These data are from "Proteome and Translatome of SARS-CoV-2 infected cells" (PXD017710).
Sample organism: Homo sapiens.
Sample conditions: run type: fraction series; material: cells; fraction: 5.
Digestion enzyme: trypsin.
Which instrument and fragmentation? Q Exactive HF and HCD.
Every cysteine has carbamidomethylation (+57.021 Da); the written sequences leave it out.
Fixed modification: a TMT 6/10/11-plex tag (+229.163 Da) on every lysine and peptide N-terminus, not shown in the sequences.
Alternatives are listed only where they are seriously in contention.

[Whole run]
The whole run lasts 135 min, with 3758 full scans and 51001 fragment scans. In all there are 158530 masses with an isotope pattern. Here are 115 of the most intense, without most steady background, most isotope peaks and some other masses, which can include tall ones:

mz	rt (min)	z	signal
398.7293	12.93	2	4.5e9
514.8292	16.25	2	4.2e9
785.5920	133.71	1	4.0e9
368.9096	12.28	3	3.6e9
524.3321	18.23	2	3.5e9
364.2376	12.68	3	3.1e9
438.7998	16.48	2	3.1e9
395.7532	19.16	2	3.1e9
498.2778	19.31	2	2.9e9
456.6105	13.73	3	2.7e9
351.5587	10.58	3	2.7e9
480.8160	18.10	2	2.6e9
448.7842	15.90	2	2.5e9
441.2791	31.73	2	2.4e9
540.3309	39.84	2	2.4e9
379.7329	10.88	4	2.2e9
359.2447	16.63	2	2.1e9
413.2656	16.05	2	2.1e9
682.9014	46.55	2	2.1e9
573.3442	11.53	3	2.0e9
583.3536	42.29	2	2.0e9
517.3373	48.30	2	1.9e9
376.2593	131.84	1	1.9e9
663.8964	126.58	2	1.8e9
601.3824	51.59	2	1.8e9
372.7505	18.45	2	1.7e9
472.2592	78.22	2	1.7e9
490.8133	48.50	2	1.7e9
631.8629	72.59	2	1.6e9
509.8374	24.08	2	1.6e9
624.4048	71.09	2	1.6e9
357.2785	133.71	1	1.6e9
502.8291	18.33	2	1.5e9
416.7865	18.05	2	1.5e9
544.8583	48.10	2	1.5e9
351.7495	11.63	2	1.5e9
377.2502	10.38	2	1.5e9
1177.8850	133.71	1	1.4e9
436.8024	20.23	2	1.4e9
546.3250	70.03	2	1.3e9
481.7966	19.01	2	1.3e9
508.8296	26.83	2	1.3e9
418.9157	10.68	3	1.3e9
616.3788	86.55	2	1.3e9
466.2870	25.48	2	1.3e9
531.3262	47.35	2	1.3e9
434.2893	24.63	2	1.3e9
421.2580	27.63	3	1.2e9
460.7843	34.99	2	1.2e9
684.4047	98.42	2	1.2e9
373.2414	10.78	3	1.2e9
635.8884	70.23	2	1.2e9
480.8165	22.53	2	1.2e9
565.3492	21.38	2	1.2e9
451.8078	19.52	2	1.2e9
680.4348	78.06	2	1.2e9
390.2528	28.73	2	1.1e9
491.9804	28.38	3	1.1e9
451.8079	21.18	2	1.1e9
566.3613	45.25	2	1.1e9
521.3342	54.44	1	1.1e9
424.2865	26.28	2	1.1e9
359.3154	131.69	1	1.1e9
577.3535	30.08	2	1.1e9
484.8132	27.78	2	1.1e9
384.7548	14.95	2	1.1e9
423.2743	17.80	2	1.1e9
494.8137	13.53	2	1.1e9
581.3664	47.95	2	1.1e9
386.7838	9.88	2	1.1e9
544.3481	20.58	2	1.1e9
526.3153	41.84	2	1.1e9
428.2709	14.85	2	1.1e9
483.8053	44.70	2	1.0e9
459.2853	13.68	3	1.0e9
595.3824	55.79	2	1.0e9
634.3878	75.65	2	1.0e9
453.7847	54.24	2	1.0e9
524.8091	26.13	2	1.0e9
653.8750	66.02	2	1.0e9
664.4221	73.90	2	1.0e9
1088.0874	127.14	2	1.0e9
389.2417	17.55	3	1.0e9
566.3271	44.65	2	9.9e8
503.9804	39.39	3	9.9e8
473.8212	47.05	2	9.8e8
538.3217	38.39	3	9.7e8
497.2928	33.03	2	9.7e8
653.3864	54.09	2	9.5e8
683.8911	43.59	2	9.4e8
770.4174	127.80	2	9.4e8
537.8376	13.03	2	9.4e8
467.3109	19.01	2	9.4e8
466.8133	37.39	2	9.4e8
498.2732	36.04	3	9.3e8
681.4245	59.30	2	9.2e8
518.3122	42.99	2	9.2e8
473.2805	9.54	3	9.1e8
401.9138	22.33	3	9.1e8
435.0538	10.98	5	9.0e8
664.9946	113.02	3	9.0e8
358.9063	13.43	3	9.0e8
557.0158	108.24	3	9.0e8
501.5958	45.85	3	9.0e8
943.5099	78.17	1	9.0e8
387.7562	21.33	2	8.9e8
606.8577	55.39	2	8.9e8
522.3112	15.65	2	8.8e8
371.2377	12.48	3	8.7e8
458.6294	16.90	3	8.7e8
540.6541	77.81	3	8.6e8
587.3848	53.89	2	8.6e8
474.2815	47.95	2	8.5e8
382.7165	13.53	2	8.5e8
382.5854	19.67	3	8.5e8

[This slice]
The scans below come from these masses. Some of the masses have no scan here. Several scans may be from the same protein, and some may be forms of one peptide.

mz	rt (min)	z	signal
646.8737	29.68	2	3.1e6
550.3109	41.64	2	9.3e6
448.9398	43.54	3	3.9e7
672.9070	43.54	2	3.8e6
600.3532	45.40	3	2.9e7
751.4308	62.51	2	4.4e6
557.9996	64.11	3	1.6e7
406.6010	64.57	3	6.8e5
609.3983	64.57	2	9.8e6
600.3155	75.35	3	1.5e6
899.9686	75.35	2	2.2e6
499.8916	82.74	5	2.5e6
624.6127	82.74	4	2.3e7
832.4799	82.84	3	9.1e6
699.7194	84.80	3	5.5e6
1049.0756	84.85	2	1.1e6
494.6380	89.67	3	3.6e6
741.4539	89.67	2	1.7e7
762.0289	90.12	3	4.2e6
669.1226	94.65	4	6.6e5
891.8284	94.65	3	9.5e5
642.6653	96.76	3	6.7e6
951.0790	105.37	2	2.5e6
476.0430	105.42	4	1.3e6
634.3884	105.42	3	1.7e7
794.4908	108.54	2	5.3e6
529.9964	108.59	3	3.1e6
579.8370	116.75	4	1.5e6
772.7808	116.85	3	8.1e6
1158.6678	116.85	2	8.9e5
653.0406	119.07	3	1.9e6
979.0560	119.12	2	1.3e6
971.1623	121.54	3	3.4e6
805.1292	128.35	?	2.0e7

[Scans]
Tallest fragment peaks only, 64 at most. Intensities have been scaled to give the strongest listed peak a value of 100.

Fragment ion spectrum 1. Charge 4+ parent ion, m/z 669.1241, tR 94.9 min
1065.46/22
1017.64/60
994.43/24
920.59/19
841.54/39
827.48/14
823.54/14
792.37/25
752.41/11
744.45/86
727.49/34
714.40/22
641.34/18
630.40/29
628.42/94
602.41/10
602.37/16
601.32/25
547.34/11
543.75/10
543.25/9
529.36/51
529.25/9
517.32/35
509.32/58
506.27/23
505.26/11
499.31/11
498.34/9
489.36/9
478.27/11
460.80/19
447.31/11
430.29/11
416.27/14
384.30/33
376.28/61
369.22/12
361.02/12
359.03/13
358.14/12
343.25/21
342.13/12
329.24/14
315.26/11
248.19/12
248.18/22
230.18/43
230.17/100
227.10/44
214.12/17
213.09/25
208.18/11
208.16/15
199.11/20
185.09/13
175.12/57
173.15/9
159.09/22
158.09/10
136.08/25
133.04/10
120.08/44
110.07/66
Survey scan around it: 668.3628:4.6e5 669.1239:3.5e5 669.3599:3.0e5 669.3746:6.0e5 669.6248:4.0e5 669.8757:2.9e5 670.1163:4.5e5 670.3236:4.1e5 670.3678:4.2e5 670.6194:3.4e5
Fragment ions: {"175.12": "y1 +R", "369.22": "y3 +PP", "823.54": "y5 +PK", "920.59": "y6 +P", "460.80": "y6++", "1017.64": "y7 +P", "509.32": "y7++", "752.41": "y11++", "343.25": "b1 +L", "430.29": "b2 +S", "517.32": "b3 +S", "630.40": "b4 +L", "744.45": "b5 +N", "158.09": "y1-NH3", "499.31": "b3-H2O", "315.26": "a1", "602.41": "a4", "342.13": "internal DPE", "358.14": "internal PEM", "230.17": "intact tag"}
Ranking:
1. LSSLNLTPDPEMEPPPKPPR (prob. 99%)

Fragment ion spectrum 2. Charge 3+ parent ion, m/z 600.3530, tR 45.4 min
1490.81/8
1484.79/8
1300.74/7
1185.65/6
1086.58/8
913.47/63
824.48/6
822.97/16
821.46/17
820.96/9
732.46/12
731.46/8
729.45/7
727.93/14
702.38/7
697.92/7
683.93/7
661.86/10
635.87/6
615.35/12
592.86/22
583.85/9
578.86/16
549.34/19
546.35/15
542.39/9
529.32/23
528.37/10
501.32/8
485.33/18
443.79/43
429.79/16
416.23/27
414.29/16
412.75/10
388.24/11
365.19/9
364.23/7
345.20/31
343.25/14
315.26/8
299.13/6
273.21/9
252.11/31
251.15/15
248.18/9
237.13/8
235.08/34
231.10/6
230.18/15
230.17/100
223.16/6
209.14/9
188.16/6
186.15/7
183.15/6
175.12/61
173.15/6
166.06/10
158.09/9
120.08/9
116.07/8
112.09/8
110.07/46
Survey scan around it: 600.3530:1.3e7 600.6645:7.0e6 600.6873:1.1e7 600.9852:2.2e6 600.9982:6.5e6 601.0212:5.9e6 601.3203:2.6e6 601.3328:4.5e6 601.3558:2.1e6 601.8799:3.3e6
Fragment ions: {"175.12": "y1 +R", "615.35": "y5", "702.38": "y6 +S", "913.47": "y8 +PN", "635.87": "y9++ +K", "727.93": "y11++ +AL", "345.20": "b1 +D", "416.23": "b2 +A", "529.32": "b3 +L", "443.79": "b4++ +K", "549.34": "b6++ +PN", "592.86": "b7++ +S", "697.92": "b9++ +PL", "158.09": "y1-NH3", "583.85": "b7-H2O++", "388.24": "a2", "501.32": "a3", "299.13": "internal PNS", "542.39": "internal ALK", "112.09": "imm(R-NH3)", "230.17": "intact tag"}
Ranking:
1. DALKPNSPLTER (prob. 99%)

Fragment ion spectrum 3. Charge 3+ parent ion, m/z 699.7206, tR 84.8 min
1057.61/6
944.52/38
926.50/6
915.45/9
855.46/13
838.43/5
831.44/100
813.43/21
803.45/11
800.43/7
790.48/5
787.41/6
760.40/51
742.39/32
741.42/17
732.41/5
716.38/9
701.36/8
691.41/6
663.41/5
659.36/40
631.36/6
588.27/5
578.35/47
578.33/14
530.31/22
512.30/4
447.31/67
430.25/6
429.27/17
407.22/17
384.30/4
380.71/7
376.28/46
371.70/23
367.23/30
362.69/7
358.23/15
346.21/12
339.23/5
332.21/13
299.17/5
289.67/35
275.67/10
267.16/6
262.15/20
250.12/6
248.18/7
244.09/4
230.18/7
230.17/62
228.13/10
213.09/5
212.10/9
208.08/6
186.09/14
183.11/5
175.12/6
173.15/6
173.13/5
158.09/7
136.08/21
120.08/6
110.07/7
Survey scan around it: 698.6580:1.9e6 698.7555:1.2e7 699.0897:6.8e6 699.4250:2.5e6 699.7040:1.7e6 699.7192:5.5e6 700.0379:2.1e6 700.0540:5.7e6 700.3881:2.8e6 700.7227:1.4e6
Fragment ions: {"376.28": "y1 +K", "447.31": "y2 +A", "578.35": "y3 +M", "741.42": "y4 +Y", "855.46": "y5 +N", "926.50": "y6 +A", "358.23": "b1 +Q", "429.27": "b2 +A", "530.31": "b3 +T", "659.36": "b4 +E", "760.40": "b5 +T", "831.44": "b6 +A", "944.52": "b7 +I", "1057.61": "b8 +L", "362.69": "y4-NH3++", "838.43": "y5-NH3", "512.30": "b3-H2O", "742.39": "b5-H2O", "813.43": "b6-H2O", "631.36": "a4", "732.41": "a5", "803.45": "a6", "158.09": "internal NA-CO", "186.09": "internal NA", "228.13": "internal LN", "299.17": "internal LNA", "136.08": "imm(Y)", "230.17": "intact tag"}
Ranking:
1. QATETAILNANYMAK (prob. 99%)

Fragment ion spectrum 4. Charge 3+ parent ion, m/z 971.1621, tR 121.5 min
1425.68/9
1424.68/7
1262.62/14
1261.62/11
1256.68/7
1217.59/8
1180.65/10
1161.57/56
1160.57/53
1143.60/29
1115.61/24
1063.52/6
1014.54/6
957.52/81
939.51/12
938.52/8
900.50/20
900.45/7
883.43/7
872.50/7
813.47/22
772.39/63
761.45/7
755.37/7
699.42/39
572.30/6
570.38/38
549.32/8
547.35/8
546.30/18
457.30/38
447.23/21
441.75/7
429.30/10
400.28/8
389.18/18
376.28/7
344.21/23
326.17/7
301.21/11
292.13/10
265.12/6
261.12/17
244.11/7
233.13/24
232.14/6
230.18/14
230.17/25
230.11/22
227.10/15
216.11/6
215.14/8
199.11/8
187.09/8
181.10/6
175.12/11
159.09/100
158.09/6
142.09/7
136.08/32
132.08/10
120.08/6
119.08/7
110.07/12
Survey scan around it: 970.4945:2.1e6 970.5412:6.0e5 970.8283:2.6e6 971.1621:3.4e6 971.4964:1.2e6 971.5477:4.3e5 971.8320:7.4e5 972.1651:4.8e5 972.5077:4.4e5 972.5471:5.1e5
Fragment ions: {"175.12": "y1 +R", "232.14": "y2 +G", "447.23": "y4 +SQ", "546.30": "y5 +V", "772.39": "y7 +PE", "900.45": "y8 +Q", "1063.52": "y9 +Y", "1160.57": "y10 +P", "1261.62": "y11 +T", "1424.68": "y12 +Y", "344.21": "b1 +N", "457.30": "b2 +L", "570.38": "b3 +L", "699.42": "b4 +E", "813.47": "b5 +N", "900.50": "b6 +S", "957.52": "b7 +G", "1143.60": "b8 +W", "1256.68": "b9 +I", "158.09": "y1-NH3", "755.37": "y7-NH3", "883.43": "y8-NH3", "939.51": "b7-H2O", "429.30": "a2", "872.50": "a6", "1115.61": "a8", "181.10": "internal TP-H2O", "199.11": "internal TP", "215.14": "internal IT", "216.11": "internal GW-CO", "227.10": "internal PE", "230.11": "internal TQ", "233.13": "internal PY-CO", "244.11": "internal GW", "261.12": "internal PY", "265.12": "internal YT", "292.13": "internal QY", "326.17": "internal PEV", "389.18": "internal PYQ", "136.08": "imm(Y)", "159.09": "imm(W)", "230.17": "intact tag", "1161.57": "y10 M+1", "1262.62": "y11 M+1", "1425.68": "y12 M+1"}
Ranking:
1. NLLENSGWITQYTPYQPEVSQGR at M+2 (prob. 99%)

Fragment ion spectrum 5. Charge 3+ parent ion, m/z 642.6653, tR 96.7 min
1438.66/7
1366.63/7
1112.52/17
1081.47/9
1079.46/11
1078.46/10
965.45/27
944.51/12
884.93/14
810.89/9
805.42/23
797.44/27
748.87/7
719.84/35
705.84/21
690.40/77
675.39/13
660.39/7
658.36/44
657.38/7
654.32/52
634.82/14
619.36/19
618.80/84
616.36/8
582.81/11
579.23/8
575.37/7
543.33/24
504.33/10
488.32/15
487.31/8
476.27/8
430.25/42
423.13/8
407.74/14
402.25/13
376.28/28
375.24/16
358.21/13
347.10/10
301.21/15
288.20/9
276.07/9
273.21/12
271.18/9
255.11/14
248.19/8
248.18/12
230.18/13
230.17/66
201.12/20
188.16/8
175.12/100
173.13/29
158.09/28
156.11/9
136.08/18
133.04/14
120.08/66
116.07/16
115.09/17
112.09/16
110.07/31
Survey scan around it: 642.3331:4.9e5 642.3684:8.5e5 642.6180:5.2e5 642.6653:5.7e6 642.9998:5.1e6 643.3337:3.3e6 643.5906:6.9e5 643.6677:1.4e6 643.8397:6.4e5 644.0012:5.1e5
Fragment ions: {"175.12": "y1 +R", "288.20": "y2 +I", "375.24": "y3 +S", "488.32": "y4 +I", "619.36": "y5 +M", "690.40": "y6 +A", "805.42": "y7 +D", "965.45": "y8 +C", "1112.52": "y9 +F", "634.82": "y10++ +R", "748.87": "y12++ +LD", "301.21": "b1 +A", "430.25": "b2 +E", "543.33": "b3 +L", "658.36": "b4 +D", "407.74": "b5++ +R", "618.80": "b8++ +FCD", "654.32": "b9++ +A", "1438.66": "b10 +M", "719.84": "b10++", "158.09": "y1-NH3", "271.18": "y2-NH3", "358.21": "y3-NH3", "1366.63": "y11-NH3", "797.44": "b5-NH3", "944.51": "b6-NH3", "810.89": "b12-H2O++", "273.21": "a1", "402.25": "a2", "173.13": "internal IS-CO", "201.12": "internal IS", "276.07": "internal CD", "347.10": "internal CDA", "423.13": "internal FCD", "579.23": "internal DRFC", "112.09": "imm(R-NH3)", "120.08": "imm(F)", "133.04": "imm(C(cam))", "230.17": "intact tag"}
Ranking:
1. AELDRFCDAMISIR (prob. 99%)

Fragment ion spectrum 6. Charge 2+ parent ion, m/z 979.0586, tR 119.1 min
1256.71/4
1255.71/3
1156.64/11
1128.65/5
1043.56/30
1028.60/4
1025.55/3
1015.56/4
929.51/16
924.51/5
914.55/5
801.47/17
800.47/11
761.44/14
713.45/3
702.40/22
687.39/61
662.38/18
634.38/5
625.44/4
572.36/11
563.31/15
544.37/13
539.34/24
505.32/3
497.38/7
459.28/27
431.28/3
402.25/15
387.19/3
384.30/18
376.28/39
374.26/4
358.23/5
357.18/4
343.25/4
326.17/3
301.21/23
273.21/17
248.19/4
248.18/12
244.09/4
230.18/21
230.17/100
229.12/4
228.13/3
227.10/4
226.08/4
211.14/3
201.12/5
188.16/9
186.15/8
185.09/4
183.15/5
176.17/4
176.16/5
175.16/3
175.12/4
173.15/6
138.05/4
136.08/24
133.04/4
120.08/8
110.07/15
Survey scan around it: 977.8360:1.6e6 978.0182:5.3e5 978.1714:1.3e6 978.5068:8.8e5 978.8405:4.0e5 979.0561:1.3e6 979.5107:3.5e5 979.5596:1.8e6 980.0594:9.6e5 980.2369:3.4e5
Fragment ions: {"376.28": "y1 +K", "539.34": "y2 +Y", "702.40": "y3 +Y", "801.47": "y4 +V", "914.55": "y5 +I", "1028.60": "y6 +N", "301.21": "b1 +A", "402.25": "b2 +T", "459.28": "b3 +G", "572.36": "b4 +I", "687.39": "b5 +D", "800.47": "b6 +L", "929.51": "b7 +E", "1043.56": "b8 +N", "1156.64": "b9 +I", "1255.71": "b10 +V", "1025.55": "b8-H2O", "273.21": "a1", "374.26": "a2", "431.28": "a3", "544.37": "a4", "1015.56": "a8", "1128.65": "a9", "201.12": "internal ID-CO", "226.08": "internal EN-H2O", "228.13": "internal NI", "229.12": "internal ID", "244.09": "internal EN", "357.18": "internal LEN", "387.19": "internal TGID", "136.08": "imm(Y)", "230.17": "intact tag", "1256.71": "b10 M+1"}
Ranking:
1. ATGIDLENIVYYK (prob. 99%)

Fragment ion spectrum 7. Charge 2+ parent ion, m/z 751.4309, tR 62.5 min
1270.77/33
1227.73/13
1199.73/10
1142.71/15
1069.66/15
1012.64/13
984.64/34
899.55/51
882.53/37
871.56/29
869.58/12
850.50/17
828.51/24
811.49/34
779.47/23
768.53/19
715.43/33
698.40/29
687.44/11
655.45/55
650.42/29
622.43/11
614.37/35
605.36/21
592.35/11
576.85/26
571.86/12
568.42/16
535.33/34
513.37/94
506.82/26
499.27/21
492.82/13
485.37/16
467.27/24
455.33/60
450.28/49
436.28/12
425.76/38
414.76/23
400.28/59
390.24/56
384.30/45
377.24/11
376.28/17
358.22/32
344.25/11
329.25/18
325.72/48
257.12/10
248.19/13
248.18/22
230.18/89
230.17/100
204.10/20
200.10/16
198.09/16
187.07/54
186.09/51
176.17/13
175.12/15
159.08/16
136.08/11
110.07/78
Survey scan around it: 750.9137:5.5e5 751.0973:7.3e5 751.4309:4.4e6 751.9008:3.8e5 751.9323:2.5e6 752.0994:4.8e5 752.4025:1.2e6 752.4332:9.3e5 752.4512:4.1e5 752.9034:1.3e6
Fragment ions: {"204.10": "y2 +QG", "715.43": "b4", "828.51": "b5 +L", "899.55": "b6 +A", "450.28": "b6++", "1012.64": "b7 +L", "506.82": "b7++", "1069.66": "b8 +G", "535.33": "b8++", "1227.73": "b10 +TG", "614.37": "b10++", "186.09": "y2-H2O", "187.07": "y2-NH3", "257.12": "y3-H2O", "698.40": "b4-NH3", "811.49": "b5-NH3", "882.53": "b6-NH3", "576.85": "b9-H2O++", "605.36": "b10-H2O++", "687.44": "a4", "871.56": "a6", "984.64": "a7", "1199.73": "a10", "230.17": "intact tag"}
Ranking:
1. RLSELALGTGAQG (prob. 99%)

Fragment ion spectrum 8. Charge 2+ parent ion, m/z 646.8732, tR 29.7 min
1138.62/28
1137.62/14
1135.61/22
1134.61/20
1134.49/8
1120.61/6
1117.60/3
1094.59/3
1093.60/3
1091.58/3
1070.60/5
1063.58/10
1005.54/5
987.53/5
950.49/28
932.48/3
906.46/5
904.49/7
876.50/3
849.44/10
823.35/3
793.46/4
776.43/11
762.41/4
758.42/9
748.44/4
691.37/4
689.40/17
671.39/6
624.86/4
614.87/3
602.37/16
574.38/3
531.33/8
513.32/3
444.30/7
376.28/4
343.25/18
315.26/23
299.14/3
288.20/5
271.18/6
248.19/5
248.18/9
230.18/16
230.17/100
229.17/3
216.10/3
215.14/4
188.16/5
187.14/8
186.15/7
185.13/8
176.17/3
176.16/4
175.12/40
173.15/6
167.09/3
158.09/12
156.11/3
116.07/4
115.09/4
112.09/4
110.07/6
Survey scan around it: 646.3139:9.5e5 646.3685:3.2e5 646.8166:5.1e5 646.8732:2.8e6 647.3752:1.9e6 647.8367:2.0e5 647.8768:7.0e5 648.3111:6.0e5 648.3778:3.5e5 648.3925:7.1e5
Fragment ions: {"175.12": "y1 +R", "288.20": "y2 +L", "691.37": "y6", "762.41": "y7 +A", "849.44": "y8 +S", "950.49": "y9 +T", "343.25": "b1 +I", "444.30": "b2 +T", "531.33": "b3 +S", "602.37": "b4 +A", "689.40": "b5 +S", "776.43": "b6 +S", "904.49": "b7 +Q", "1005.54": "b8 +T", "158.09": "y1-NH3", "271.18": "y2-NH3", "932.48": "y9-H2O", "513.32": "b3-H2O", "671.39": "b5-H2O", "758.42": "b6-H2O", "987.53": "b8-H2O", "315.26": "a1", "574.38": "a4", "748.44": "a6", "876.50": "a7", "187.14": "internal TL-CO", "215.14": "internal TL", "216.10": "internal SQ", "112.09": "imm(R-NH3)", "230.17": "intact tag"}
Ranking:
1. ITSASSQTLR (prob. 99%)

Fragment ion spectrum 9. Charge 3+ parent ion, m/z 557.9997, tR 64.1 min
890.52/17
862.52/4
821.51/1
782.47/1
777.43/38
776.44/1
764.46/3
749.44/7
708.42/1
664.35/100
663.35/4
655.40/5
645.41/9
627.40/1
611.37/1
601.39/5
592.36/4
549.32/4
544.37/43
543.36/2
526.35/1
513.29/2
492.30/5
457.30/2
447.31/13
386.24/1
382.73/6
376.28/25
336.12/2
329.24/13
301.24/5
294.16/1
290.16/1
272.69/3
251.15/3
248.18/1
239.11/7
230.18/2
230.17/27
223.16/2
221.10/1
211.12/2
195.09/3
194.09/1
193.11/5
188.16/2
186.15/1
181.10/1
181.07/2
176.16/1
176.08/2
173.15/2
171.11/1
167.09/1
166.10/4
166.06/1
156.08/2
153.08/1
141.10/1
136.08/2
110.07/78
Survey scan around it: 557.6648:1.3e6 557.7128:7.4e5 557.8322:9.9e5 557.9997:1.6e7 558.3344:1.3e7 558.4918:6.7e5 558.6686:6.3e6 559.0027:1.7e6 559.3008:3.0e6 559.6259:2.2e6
Fragment ions: {"376.28": "y1 +K", "447.31": "y2 +A", "544.37": "y3 +P", "272.69": "y3++", "645.41": "y4 +T", "782.47": "y5 +H", "329.24": "b1 +V", "492.30": "b2 +Y", "549.32": "b3 +G", "664.35": "b4 +D", "777.43": "b5 +I", "890.52": "b6 +I", "526.35": "y3-H2O", "627.40": "y4-H2O", "764.46": "y5-H2O", "382.73": "y5-H2O++", "301.24": "a1", "749.44": "a5", "862.52": "a6", "211.12": "internal HT-CO", "221.10": "internal HT-H2O", "223.16": "internal IH-CO", "239.11": "internal HT", "251.15": "internal IH", "336.12": "internal YGD", "110.07": "imm(H)", "136.08": "imm(Y)", "230.17": "intact tag"}
Ranking:
1. VYGDIIHTPAK (prob. 99%)

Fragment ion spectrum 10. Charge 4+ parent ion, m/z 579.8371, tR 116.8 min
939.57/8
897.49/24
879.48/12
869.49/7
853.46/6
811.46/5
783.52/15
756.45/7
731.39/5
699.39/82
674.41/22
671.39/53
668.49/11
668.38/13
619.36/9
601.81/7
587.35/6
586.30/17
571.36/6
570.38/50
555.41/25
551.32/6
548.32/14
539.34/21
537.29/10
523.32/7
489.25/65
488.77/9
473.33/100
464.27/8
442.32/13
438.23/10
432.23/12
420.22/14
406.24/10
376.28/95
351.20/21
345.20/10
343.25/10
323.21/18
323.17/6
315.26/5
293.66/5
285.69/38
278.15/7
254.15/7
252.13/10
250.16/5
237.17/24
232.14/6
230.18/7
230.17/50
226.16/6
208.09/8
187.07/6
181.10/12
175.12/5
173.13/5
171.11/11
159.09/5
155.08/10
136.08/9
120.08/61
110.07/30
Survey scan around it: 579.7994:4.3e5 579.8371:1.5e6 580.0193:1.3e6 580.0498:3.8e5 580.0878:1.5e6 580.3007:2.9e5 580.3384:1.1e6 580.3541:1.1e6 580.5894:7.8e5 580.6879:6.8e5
Fragment ions: {"376.28": "y1 +K", "473.33": "y2 +P", "237.17": "y2++", "570.38": "y3 +P", "285.69": "y3++", "756.45": "y5 +GE", "345.20": "b1 +D", "432.23": "b2 +S", "489.25": "b3 +G", "586.30": "b4 +P", "699.39": "b5 +L", "897.49": "b7 +PT", "879.48": "b7-H2O", "671.39": "a5", "869.49": "a7", "155.08": "internal GP", "171.11": "internal LG", "187.07": "internal GE", "252.13": "internal PPG", "254.15": "internal PGV", "351.20": "internal PPGV", "438.23": "internal PPGVS", "551.32": "internal PPGVSL", "230.17": "intact tag"}
Ranking:
1. DSGPLPTPPGVSLLGEPPK (prob. 99%)
Another precursor seems to contribute: IVLLDSSLEYK/3 at m/z 580.02, with b2 442.32, y2 539.34, b3 555.41, y3 668.38, b4 668.49, b5 783.52

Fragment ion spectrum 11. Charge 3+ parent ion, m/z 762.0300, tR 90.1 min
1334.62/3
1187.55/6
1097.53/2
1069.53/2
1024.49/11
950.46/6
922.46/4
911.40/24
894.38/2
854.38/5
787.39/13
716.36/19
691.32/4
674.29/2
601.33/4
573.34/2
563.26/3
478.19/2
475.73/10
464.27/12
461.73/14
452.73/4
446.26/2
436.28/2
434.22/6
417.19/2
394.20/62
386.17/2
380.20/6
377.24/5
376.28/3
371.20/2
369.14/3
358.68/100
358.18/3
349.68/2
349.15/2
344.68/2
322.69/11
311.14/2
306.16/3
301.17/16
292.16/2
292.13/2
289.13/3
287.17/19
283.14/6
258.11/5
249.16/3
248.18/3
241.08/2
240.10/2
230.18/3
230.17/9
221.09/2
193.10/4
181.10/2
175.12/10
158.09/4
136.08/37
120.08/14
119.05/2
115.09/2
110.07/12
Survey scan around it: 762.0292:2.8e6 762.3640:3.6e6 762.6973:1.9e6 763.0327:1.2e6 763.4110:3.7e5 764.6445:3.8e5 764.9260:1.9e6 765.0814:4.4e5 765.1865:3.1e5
Fragment ions: {"175.12": "y1 +R", "306.16": "y2 +M", "434.22": "y3 +Q", "563.26": "y4 +E", "691.32": "y5 +Q", "854.38": "y6 +Y", "911.40": "y7 +G", "1024.49": "y8 +L", "1187.55": "y9 +Y", "1334.62": "y10 +F", "377.24": "b1 +F", "464.27": "b2 +S", "601.33": "b3 +H", "301.17": "b3++", "716.36": "b4 +D", "358.68": "b4++", "787.39": "b5 +A", "394.20": "b5++", "950.46": "b6 +Y", "475.73": "b6++", "1097.53": "b7 +F", "158.09": "y1-NH3", "289.13": "y2-NH3", "417.19": "y3-NH3", "674.29": "y5-NH3", "894.38": "y7-NH3", "446.26": "b2-H2O", "292.16": "b3-H2O++", "349.68": "b4-H2O++", "436.28": "a2", "573.34": "a3", "922.46": "a6", "1069.53": "a7", "193.10": "internal GY-CO", "221.09": "internal GY", "240.10": "internal QE-H2O", "258.11": "internal QE", "283.14": "internal YF-CO", "292.13": "internal YQ", "311.14": "internal YF", "349.15": "internal GYQ", "386.17": "internal QEQ", "478.19": "internal GYQE", "110.07": "imm(H)", "120.08": "imm(F)", "136.08": "imm(Y)", "230.17": "intact tag"}
Ranking:
1. FSHDAYFYLGYQEQMR (prob. 99%)

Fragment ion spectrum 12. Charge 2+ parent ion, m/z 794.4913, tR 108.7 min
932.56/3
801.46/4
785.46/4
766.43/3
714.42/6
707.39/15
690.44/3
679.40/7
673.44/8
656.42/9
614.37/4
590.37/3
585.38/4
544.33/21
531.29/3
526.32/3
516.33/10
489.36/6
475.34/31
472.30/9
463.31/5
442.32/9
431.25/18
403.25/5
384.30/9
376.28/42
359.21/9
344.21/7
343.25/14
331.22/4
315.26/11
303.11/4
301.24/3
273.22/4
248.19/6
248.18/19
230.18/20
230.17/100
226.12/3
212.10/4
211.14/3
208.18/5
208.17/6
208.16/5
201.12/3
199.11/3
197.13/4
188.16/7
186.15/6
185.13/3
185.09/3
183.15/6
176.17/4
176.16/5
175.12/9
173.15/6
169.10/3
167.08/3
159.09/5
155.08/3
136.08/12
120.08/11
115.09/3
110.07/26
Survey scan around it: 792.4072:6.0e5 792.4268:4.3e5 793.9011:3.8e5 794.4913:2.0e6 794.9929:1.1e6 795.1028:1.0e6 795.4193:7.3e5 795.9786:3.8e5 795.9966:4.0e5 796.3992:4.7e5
Fragment ions: {"376.28": "y1 +K", "489.36": "y2 +L", "690.44": "y4 +SN", "932.56": "y6 +EL", "343.25": "b1 +I", "442.32": "b2 +V", "656.42": "b4 +VD", "785.46": "b5 +E", "614.37": "y9-H2O++", "315.26": "a1", "230.17": "intact tag"}
Ranking:
1. IVVDELSNLK (prob. 99%)

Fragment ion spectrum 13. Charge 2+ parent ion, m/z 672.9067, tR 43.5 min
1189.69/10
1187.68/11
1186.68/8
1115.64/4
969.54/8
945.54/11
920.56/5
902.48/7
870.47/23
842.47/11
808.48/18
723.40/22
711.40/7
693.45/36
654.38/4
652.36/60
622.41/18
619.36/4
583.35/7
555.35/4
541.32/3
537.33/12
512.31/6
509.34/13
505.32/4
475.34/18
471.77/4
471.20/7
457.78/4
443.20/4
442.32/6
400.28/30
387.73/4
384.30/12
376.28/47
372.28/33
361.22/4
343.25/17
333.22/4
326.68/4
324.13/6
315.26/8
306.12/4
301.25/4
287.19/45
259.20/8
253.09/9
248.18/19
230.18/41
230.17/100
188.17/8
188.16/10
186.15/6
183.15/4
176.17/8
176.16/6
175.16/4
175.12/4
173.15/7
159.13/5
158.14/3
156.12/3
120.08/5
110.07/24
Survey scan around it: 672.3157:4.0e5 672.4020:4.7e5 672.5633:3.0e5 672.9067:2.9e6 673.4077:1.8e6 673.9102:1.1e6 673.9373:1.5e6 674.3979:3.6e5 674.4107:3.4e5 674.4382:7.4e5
Fragment ions: {"376.28": "y1 +K", "475.34": "y2 +V", "622.41": "y3 +F", "693.45": "y4 +A", "808.48": "y5 +D", "945.54": "y6 +H", "287.19": "b1 +G", "400.28": "b2 +I", "537.33": "b3 +H", "652.36": "b4 +D", "326.68": "b4++", "723.40": "b5 +A", "870.47": "b6 +F", "969.54": "b7 +V", "259.20": "a1", "372.28": "a2", "509.34": "a3", "842.47": "a6", "253.09": "internal HD", "324.13": "internal HDA", "471.20": "internal HDAF", "110.07": "imm(H)", "120.08": "imm(F)", "230.17": "intact tag"}
Ranking:
1. GIHDAFVK (prob. 99%)

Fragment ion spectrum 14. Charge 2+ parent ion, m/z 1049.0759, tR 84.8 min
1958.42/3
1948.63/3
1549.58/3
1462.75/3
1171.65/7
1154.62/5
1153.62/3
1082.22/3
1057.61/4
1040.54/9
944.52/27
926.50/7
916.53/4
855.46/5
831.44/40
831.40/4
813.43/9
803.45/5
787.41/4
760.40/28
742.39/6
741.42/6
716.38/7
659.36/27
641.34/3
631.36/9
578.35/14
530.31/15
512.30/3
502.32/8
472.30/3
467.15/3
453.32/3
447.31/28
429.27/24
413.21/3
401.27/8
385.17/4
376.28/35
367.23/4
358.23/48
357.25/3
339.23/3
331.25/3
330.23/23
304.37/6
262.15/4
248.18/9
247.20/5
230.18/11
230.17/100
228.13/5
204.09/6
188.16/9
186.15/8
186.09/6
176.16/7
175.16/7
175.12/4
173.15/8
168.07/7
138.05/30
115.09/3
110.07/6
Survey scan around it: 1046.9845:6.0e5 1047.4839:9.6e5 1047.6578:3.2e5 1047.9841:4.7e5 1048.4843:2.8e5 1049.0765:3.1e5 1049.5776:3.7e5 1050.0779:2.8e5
The same neutral mass as scan 3, in a different charge state and at about the same time. The peaks in common include scan 3's b7, b8, y1, y2, y3, y4, y5 and y6.
Fragment ions: {"376.28": "y1 +K", "447.31": "y2 +A", "578.35": "y3 +M", "741.42": "y4 +Y", "855.46": "y5 +N", "926.50": "y6 +A", "1040.54": "y7 +N", "1153.62": "y8 +L", "358.23": "b1 +Q", "429.27": "b2 +A", "530.31": "b3 +T", "659.36": "b4 +E", "760.40": "b5 +T", "831.44": "b6 +A", "944.52": "b7 +I", "1057.61": "b8 +L", "1171.65": "b9 +N", "512.30": "b3-H2O", "641.34": "b4-H2O", "742.39": "b5-H2O", "813.43": "b6-H2O", "1154.62": "b9-NH3", "330.23": "a1", "401.27": "a2", "502.32": "a3", "631.36": "a4", "803.45": "a6", "916.53": "a7", "186.09": "internal NA", "228.13": "internal LN", "413.21": "internal LNAN", "230.17": "intact tag"}
Ranking:
1. QATETAILNANYMAK (prob. 99%)

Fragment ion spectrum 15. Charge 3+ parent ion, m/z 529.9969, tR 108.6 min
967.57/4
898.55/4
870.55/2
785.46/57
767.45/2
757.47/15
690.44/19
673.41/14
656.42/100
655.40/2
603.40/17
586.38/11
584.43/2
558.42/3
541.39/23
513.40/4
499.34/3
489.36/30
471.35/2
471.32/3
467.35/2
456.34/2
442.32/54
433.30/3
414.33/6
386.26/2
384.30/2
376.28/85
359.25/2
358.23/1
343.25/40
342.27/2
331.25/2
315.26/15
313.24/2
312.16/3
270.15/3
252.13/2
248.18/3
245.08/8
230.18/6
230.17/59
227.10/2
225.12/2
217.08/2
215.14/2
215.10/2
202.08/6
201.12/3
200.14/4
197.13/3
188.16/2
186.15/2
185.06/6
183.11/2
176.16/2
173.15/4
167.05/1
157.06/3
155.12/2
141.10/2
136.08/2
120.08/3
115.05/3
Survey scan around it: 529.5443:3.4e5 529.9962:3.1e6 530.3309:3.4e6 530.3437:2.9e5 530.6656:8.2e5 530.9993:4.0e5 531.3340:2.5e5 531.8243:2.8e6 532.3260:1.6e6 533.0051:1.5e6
The same neutral mass as scan 12, in a different charge state and at about the same time. The peaks in common include scan 12's b1, b2, b4, b5, y1, y2 and y4.
Fragment ions: {"376.28": "y1 +K", "489.36": "y2 +L", "603.40": "y3 +N", "690.44": "y4 +S", "343.25": "b1 +I", "442.32": "b2 +V", "541.39": "b3 +V", "656.42": "b4 +D", "785.46": "b5 +E", "898.55": "b6 +L", "359.25": "y1-NH3", "471.35": "y2-H2O", "586.38": "y3-NH3", "673.41": "y4-NH3", "767.45": "b5-H2O", "967.57": "b7-H2O", "315.26": "a1", "414.33": "a2", "513.40": "a3", "757.47": "a5", "870.55": "a6", "183.11": "internal LS-H2O", "201.12": "internal LS", "202.08": "internal SN", "215.10": "internal VD", "217.08": "internal DE-CO", "245.08": "internal DE", "230.17": "intact tag"}
Ranking:
1. IVVDELSNLK (prob. 99%)

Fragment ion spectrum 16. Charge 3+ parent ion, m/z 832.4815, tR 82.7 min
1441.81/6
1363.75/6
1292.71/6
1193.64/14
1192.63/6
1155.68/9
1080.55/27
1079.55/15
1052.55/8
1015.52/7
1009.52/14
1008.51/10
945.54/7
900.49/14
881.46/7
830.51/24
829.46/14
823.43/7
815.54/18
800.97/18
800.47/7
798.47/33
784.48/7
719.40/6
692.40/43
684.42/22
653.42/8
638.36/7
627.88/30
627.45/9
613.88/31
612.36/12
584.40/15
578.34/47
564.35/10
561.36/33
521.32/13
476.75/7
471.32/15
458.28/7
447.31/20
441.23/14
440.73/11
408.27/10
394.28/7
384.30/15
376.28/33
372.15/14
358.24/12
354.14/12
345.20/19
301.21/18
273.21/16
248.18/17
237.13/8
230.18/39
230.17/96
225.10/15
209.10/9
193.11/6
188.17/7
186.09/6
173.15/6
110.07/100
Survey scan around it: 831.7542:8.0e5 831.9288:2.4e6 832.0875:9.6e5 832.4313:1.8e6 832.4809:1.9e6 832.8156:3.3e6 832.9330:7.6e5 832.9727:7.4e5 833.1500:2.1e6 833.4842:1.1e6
Fragment ions: {"376.28": "y1 +K", "447.31": "y2 +A", "561.36": "y3 +N", "692.40": "y4 +M", "829.46": "y5 +H", "900.49": "y6 +A", "1015.52": "y7 +D", "345.20": "b1 +D", "458.28": "b2 +L", "815.54": "b3 +K", "408.27": "b3++", "521.32": "b5++ +PE", "1155.68": "b6 +N", "578.34": "b6++", "627.88": "b7++ +V", "684.42": "b8++ +L", "798.47": "b10++ +LD", "186.09": "internal NA", "209.10": "internal AH", "110.07": "imm(H)", "230.17": "intact tag"}
Ranking:
1. DLKPENVLLDAHMNAK (prob. 99%)
Another precursor seems to contribute: GFGFGQGAGALVHSE/2 at m/z 831.93, with y3 372.15, b6 823.43, b9 1008.51, b10 1079.55, b11 1192.63

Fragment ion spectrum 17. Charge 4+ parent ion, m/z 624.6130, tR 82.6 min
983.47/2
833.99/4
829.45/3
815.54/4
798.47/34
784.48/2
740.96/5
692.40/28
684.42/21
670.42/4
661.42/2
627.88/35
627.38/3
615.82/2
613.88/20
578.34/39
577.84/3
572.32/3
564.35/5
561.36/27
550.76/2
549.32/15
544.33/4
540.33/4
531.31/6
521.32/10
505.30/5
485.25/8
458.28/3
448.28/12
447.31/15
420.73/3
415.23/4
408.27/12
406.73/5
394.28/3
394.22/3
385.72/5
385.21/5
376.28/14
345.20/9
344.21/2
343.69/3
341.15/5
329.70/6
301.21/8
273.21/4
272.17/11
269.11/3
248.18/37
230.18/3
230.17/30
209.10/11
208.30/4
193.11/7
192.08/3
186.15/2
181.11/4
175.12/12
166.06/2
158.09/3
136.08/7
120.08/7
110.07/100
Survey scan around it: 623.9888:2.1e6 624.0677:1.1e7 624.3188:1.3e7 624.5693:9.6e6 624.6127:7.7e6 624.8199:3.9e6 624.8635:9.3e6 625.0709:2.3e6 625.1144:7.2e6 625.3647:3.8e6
Same neutral mass as scan 16, in a different charge state and at about the same time. Shared peaks include that scan's b7++, b8++, b10++, y1, y2, y3, y4 and y5.
Fragment ions: {"376.28": "y1 +K", "447.31": "y2 +A", "561.36": "y3 +N", "692.40": "y4 +M", "829.45": "y5 +H", "415.23": "y5++", "345.20": "b1 +D", "458.28": "b2 +L", "815.54": "b3 +K", "408.27": "b3++", "521.32": "b5++ +PE", "578.34": "b6++ +N", "627.88": "b7++ +V", "684.42": "b8++ +L", "740.96": "b9++ +L", "798.47": "b10++ +D", "833.99": "b11++ +A", "544.33": "y3-NH3", "181.11": "internal AH-CO", "209.10": "internal AH", "269.11": "internal HM", "341.15": "internal PEN", "110.07": "imm(H)", "230.17": "intact tag"}
Ranking:
1. DLKPENVLLDAHMNAK (prob. 99%)

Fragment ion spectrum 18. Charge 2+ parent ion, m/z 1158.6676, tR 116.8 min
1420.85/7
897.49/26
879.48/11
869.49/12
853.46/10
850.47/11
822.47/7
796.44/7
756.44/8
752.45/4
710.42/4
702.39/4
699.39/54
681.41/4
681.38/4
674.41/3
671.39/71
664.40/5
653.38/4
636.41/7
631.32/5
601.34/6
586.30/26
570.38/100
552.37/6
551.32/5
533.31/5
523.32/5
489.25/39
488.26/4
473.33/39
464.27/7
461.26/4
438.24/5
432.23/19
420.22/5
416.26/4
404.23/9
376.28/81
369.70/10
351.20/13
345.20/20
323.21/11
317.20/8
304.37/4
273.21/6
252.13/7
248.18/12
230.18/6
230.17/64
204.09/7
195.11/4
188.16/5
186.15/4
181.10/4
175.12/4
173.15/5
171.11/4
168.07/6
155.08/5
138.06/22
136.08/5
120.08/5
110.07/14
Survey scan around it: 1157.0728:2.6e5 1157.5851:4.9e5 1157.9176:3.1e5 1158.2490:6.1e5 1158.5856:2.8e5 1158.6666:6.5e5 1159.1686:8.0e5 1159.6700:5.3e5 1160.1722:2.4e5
The same neutral mass as scan 10, at another charge and at about the same time. Shared peaks include scan 10's b3, b4, b5, b7, y1, y2, y3 and y5.
Fragment ions: {"376.28": "y1 +K", "473.33": "y2 +P", "570.38": "y3 +P", "756.44": "y5 +GE", "710.42": "y12++", "345.20": "b1 +D", "432.23": "b2 +S", "489.25": "b3 +G", "586.30": "b4 +P", "699.39": "b5 +L", "796.44": "b6 +P", "897.49": "b7 +T", "552.37": "y3-H2O", "681.41": "y4-H2O", "653.38": "y11-NH3++", "681.38": "b5-H2O", "879.48": "b7-H2O", "317.20": "a1", "404.23": "a2", "461.26": "a3", "671.39": "a5", "869.49": "a7", "155.08": "internal GP", "171.11": "internal LG", "195.11": "internal PP", "252.13": "internal PPG", "351.20": "internal PPGV", "438.24": "internal PPGVS", "551.32": "internal PPGVSL", "230.17": "intact tag"}
Ranking:
1. DSGPLPTPPGVSLLGEPPK (prob. 99%)

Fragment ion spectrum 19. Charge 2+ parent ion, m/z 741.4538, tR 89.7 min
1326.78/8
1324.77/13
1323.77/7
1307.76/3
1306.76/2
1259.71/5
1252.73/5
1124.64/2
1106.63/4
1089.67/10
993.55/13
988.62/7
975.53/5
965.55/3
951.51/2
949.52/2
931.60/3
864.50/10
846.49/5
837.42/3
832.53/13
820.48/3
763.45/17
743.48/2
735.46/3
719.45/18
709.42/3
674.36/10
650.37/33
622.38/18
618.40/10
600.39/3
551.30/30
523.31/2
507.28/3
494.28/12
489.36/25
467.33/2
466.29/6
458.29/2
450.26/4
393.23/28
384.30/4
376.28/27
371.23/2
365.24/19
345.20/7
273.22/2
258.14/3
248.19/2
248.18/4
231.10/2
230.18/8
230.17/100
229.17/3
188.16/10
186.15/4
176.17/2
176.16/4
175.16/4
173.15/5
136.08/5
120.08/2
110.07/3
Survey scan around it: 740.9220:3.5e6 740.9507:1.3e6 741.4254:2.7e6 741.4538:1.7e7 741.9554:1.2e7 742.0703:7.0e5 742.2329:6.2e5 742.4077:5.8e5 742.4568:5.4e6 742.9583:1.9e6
Fragment ions: {"376.28": "y1 +K", "489.36": "y2 +L", "618.40": "y3 +E", "719.45": "y4 +T", "832.53": "y5 +L", "931.60": "y6 +V", "988.62": "y7 +G", "1089.67": "y8 +T", "393.23": "b1 +Y", "494.28": "b2 +T", "551.30": "b3 +G", "650.37": "b4 +V", "763.45": "b5 +L", "864.50": "b6 +T", "993.55": "b7 +E", "1106.63": "b8 +L", "600.39": "y3-H2O", "846.49": "b6-H2O", "975.53": "b7-H2O", "365.24": "a1", "466.29": "a2", "523.31": "a3", "622.38": "a4", "735.46": "a5", "965.55": "a7", "231.10": "internal TE", "258.14": "internal TGV", "371.23": "internal TGVL", "136.08": "imm(Y)", "230.17": "intact tag"}
Ranking:
1. YTGVLTELK (prob. 99%)

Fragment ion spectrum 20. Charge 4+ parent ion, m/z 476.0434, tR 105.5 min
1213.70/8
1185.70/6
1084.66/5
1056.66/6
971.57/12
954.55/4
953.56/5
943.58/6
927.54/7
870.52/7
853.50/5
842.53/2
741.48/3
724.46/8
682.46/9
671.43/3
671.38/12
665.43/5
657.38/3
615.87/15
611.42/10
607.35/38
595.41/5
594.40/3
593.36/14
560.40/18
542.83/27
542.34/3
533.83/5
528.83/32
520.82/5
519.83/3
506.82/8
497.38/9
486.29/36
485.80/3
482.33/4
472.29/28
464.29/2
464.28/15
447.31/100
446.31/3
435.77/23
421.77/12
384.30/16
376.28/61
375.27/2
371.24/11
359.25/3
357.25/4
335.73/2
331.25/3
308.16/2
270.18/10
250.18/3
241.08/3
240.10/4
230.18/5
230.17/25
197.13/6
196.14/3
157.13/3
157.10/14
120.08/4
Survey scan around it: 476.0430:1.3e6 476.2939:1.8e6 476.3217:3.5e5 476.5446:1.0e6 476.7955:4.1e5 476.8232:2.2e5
Fragment ions: {"376.28": "y1 +K", "447.31": "y2 +A", "560.40": "y3 +L", "250.18": "b2++ +IR", "741.48": "b4 +LE", "371.24": "b4++", "870.52": "b5 +E", "435.77": "b5++", "971.57": "b6 +T", "486.29": "b6++", "1084.66": "b7 +L", "542.83": "b7++", "1213.70": "b8 +E", "607.35": "b8++", "671.38": "b9++ +Q", "359.25": "y1-NH3", "671.43": "y4-NH3", "482.33": "b2-NH3", "595.41": "b3-NH3", "724.46": "b4-NH3", "853.50": "b5-NH3", "953.56": "b6-H2O", "954.55": "b6-NH3", "533.83": "b7-H2O++", "842.53": "a5", "943.58": "a6", "1056.66": "a7", "1185.70": "a8", "230.17": "intact tag"}
Ranking:
1. IRLEETLEQLAK (prob. 99%)

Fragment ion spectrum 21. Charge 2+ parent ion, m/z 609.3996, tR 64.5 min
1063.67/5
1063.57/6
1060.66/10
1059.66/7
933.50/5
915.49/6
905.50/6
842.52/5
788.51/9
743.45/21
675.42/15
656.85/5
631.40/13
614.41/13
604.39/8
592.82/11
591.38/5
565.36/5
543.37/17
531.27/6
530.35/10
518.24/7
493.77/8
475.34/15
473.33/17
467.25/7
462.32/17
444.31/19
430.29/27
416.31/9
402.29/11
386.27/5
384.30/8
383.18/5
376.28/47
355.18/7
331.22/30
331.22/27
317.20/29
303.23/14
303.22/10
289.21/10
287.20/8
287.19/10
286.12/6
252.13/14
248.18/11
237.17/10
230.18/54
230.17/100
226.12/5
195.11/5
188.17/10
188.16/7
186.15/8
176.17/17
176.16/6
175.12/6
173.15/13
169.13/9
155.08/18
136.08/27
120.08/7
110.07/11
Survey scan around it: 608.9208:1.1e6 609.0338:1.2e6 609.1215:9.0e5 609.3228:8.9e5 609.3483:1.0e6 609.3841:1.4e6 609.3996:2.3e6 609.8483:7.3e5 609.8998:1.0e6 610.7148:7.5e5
Fragment ions: {"376.28": "y1 +K", "475.34": "y2 +V", "604.39": "y3 +E", "675.42": "y4 +A", "788.51": "y5 +I", "430.29": "b2 +VT", "543.37": "b3 +I", "614.41": "b4 +A", "743.45": "b5 +E", "842.52": "b6 +V", "402.29": "a2", "230.17": "intact tag"}
Ranking:
1. VTIAEVK (prob. 95%)

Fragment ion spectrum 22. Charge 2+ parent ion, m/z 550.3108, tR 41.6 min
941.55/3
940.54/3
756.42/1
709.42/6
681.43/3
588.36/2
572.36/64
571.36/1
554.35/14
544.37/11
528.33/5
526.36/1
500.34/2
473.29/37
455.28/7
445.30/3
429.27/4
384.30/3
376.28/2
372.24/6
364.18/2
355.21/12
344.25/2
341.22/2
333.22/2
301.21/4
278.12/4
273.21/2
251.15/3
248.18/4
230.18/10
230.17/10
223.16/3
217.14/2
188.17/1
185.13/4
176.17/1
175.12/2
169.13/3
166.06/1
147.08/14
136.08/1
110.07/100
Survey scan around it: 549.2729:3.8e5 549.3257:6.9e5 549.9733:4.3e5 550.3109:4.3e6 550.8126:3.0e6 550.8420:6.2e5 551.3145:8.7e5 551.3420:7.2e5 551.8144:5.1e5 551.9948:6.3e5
Fragment ions: {"147.08": "y1 +Q", "278.12": "y2 +M", "301.21": "b1 +A", "372.24": "b2 +A", "473.29": "b3 +T", "572.36": "b4 +V", "709.42": "b5 +H", "355.21": "b5++", "455.28": "b3-H2O", "554.35": "b4-H2O", "273.21": "a1", "344.25": "a2", "445.30": "a3", "544.37": "a4", "681.43": "a5", "223.16": "internal HL-CO", "251.15": "internal HL", "110.07": "imm(H)", "230.17": "intact tag"}
Ranking:
1. AATVHLMQ (prob. 99%)

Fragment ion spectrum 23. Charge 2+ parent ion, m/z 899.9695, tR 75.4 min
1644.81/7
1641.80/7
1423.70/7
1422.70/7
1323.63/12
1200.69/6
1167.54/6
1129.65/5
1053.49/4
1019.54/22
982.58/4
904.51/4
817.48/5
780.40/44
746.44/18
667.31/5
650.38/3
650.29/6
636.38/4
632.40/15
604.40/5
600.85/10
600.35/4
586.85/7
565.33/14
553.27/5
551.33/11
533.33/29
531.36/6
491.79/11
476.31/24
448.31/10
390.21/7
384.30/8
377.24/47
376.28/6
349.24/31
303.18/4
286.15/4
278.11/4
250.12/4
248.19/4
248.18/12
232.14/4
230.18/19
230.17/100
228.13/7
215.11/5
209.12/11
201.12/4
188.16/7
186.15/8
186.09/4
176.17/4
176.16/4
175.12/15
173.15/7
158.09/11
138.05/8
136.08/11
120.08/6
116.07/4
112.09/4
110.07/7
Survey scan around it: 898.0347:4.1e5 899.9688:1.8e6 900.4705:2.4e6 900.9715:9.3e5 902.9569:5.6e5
Fragment ions: {"175.12": "y1 +R", "232.14": "y2 +G", "303.18": "y3 +A", "390.21": "y4 +S", "553.27": "y5 +Y", "667.31": "y6 +N", "780.40": "y7 +I", "1053.49": "y10 +ASD", "1167.54": "y11 +N", "1323.63": "y13 +GV", "1422.70": "y14 +V", "377.24": "b1 +F", "476.31": "b2 +V", "533.33": "b3 +G", "632.40": "b4 +V", "746.44": "b5 +N", "817.48": "b6 +A", "904.51": "b7 +S", "1019.54": "b8 +D", "158.09": "y1-NH3", "215.11": "y2-NH3", "286.15": "y3-NH3", "650.29": "y6-NH3", "349.24": "a1", "448.31": "a2", "604.40": "a4", "186.09": "internal NA", "228.13": "internal IN", "250.12": "internal NY-CO", "278.11": "internal NY", "112.09": "imm(R-NH3)", "120.08": "imm(F)", "136.08": "imm(Y)", "230.17": "intact tag", "1423.70": "y14 M+1"}
Ranking:
1. FVGVNASDINYSAGR (prob. 99%)

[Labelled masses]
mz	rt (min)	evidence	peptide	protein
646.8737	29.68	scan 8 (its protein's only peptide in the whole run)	ITSASSQTLR	CDK5RAP1 (rests on one peptide)
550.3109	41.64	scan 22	AATVHLMQ	TTC38
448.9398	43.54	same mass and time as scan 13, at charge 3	GIHDAFVK	ALDH5A1
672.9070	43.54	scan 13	GIHDAFVK	ALDH5A1
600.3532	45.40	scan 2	DALKPNSPLTER	TTC38
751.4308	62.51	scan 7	RLSELALGTGAQG	MICAL1
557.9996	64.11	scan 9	VYGDIIHTPAK	ALDH5A1
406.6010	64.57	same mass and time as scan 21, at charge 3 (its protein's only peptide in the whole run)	VTIAEVK	TFAP2D (rests on one peptide)
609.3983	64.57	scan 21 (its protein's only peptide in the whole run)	VTIAEVK	TFAP2D (rests on one peptide)
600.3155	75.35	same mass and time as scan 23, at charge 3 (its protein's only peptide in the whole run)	FVGVNASDINYSAGR	PTGR3 (rests on one peptide)
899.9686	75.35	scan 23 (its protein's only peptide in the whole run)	FVGVNASDINYSAGR	PTGR3 (rests on one peptide)
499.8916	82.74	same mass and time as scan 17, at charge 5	DLKPENVLLDAHMNAK	PRKAA1 (or a close relative)
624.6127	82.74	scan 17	DLKPENVLLDAHMNAK	PRKAA1 (or a close relative)
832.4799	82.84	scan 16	DLKPENVLLDAHMNAK	PRKAA1 (or a close relative)
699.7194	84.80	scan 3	QATETAILNANYMAK	GLDC
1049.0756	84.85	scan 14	QATETAILNANYMAK	GLDC
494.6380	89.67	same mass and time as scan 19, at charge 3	YTGVLTELK	GLDC
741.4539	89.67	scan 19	YTGVLTELK	GLDC
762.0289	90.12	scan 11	FSHDAYFYLGYQEQMR	TTC38
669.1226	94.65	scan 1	LSSLNLTPDPEMEPPPKPPR	MICAL1
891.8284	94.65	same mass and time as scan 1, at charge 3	LSSLNLTPDPEMEPPPKPPR	MICAL1
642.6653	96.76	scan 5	AELDRFCDAMISIR	GLDC
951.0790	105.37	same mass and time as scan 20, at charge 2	IRLEETLEQLAK	OSBP
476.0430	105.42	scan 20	IRLEETLEQLAK	OSBP
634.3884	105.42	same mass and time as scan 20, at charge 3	IRLEETLEQLAK	OSBP
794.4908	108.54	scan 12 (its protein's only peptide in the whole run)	IVVDELSNLK	ASDURF (rests on one peptide)
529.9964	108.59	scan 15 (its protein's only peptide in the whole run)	IVVDELSNLK	ASDURF (rests on one peptide)
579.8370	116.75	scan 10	DSGPLPTPPGVSLLGEPPK	RAVER1
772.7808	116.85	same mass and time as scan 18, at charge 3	DSGPLPTPPGVSLLGEPPK	RAVER1
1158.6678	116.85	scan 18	DSGPLPTPPGVSLLGEPPK	RAVER1
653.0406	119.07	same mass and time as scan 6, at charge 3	ATGIDLENIVYYK	MICAL1 (or a close relative)
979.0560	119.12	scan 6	ATGIDLENIVYYK	MICAL1 (or a close relative)
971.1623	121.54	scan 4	NLLENSGWITQYTPYQPEVSQGR at M+2	GLDC
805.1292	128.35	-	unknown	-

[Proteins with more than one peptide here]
- Scans 1, 6 and 7: 3 peptides of [F-actin]-monooxygenase MICAL1 (MICAL1, Q8TDZ2). These scans cover residues 276-288, 816-835 and 1055-1067 of its 1067 residues. 1 of the peptides could also come from a close relative.
- Scans 2, 11 and 22: 3 peptides of Tetratricopeptide repeat protein 38 (TTC38, Q5R3I4). These scans cover residues 147-162, 446-457 and 462-469 of its 469 residues.
- Scans 3, 4, 5, 14 and 19: 4 peptides of Glycine dehydrogenase (decarboxylating), mitochondrial (GLDC, P23378). These scans cover residues 150-172, 239-247, 828-842 and 914-927 of its 1020 residues.
- Scans 9 and 13: 2 peptides of Succinate-semialdehyde dehydrogenase, mitochondrial (ALDH5A1, P51649). These scans cover residues 174-184 and 351-358 of its 535 residues.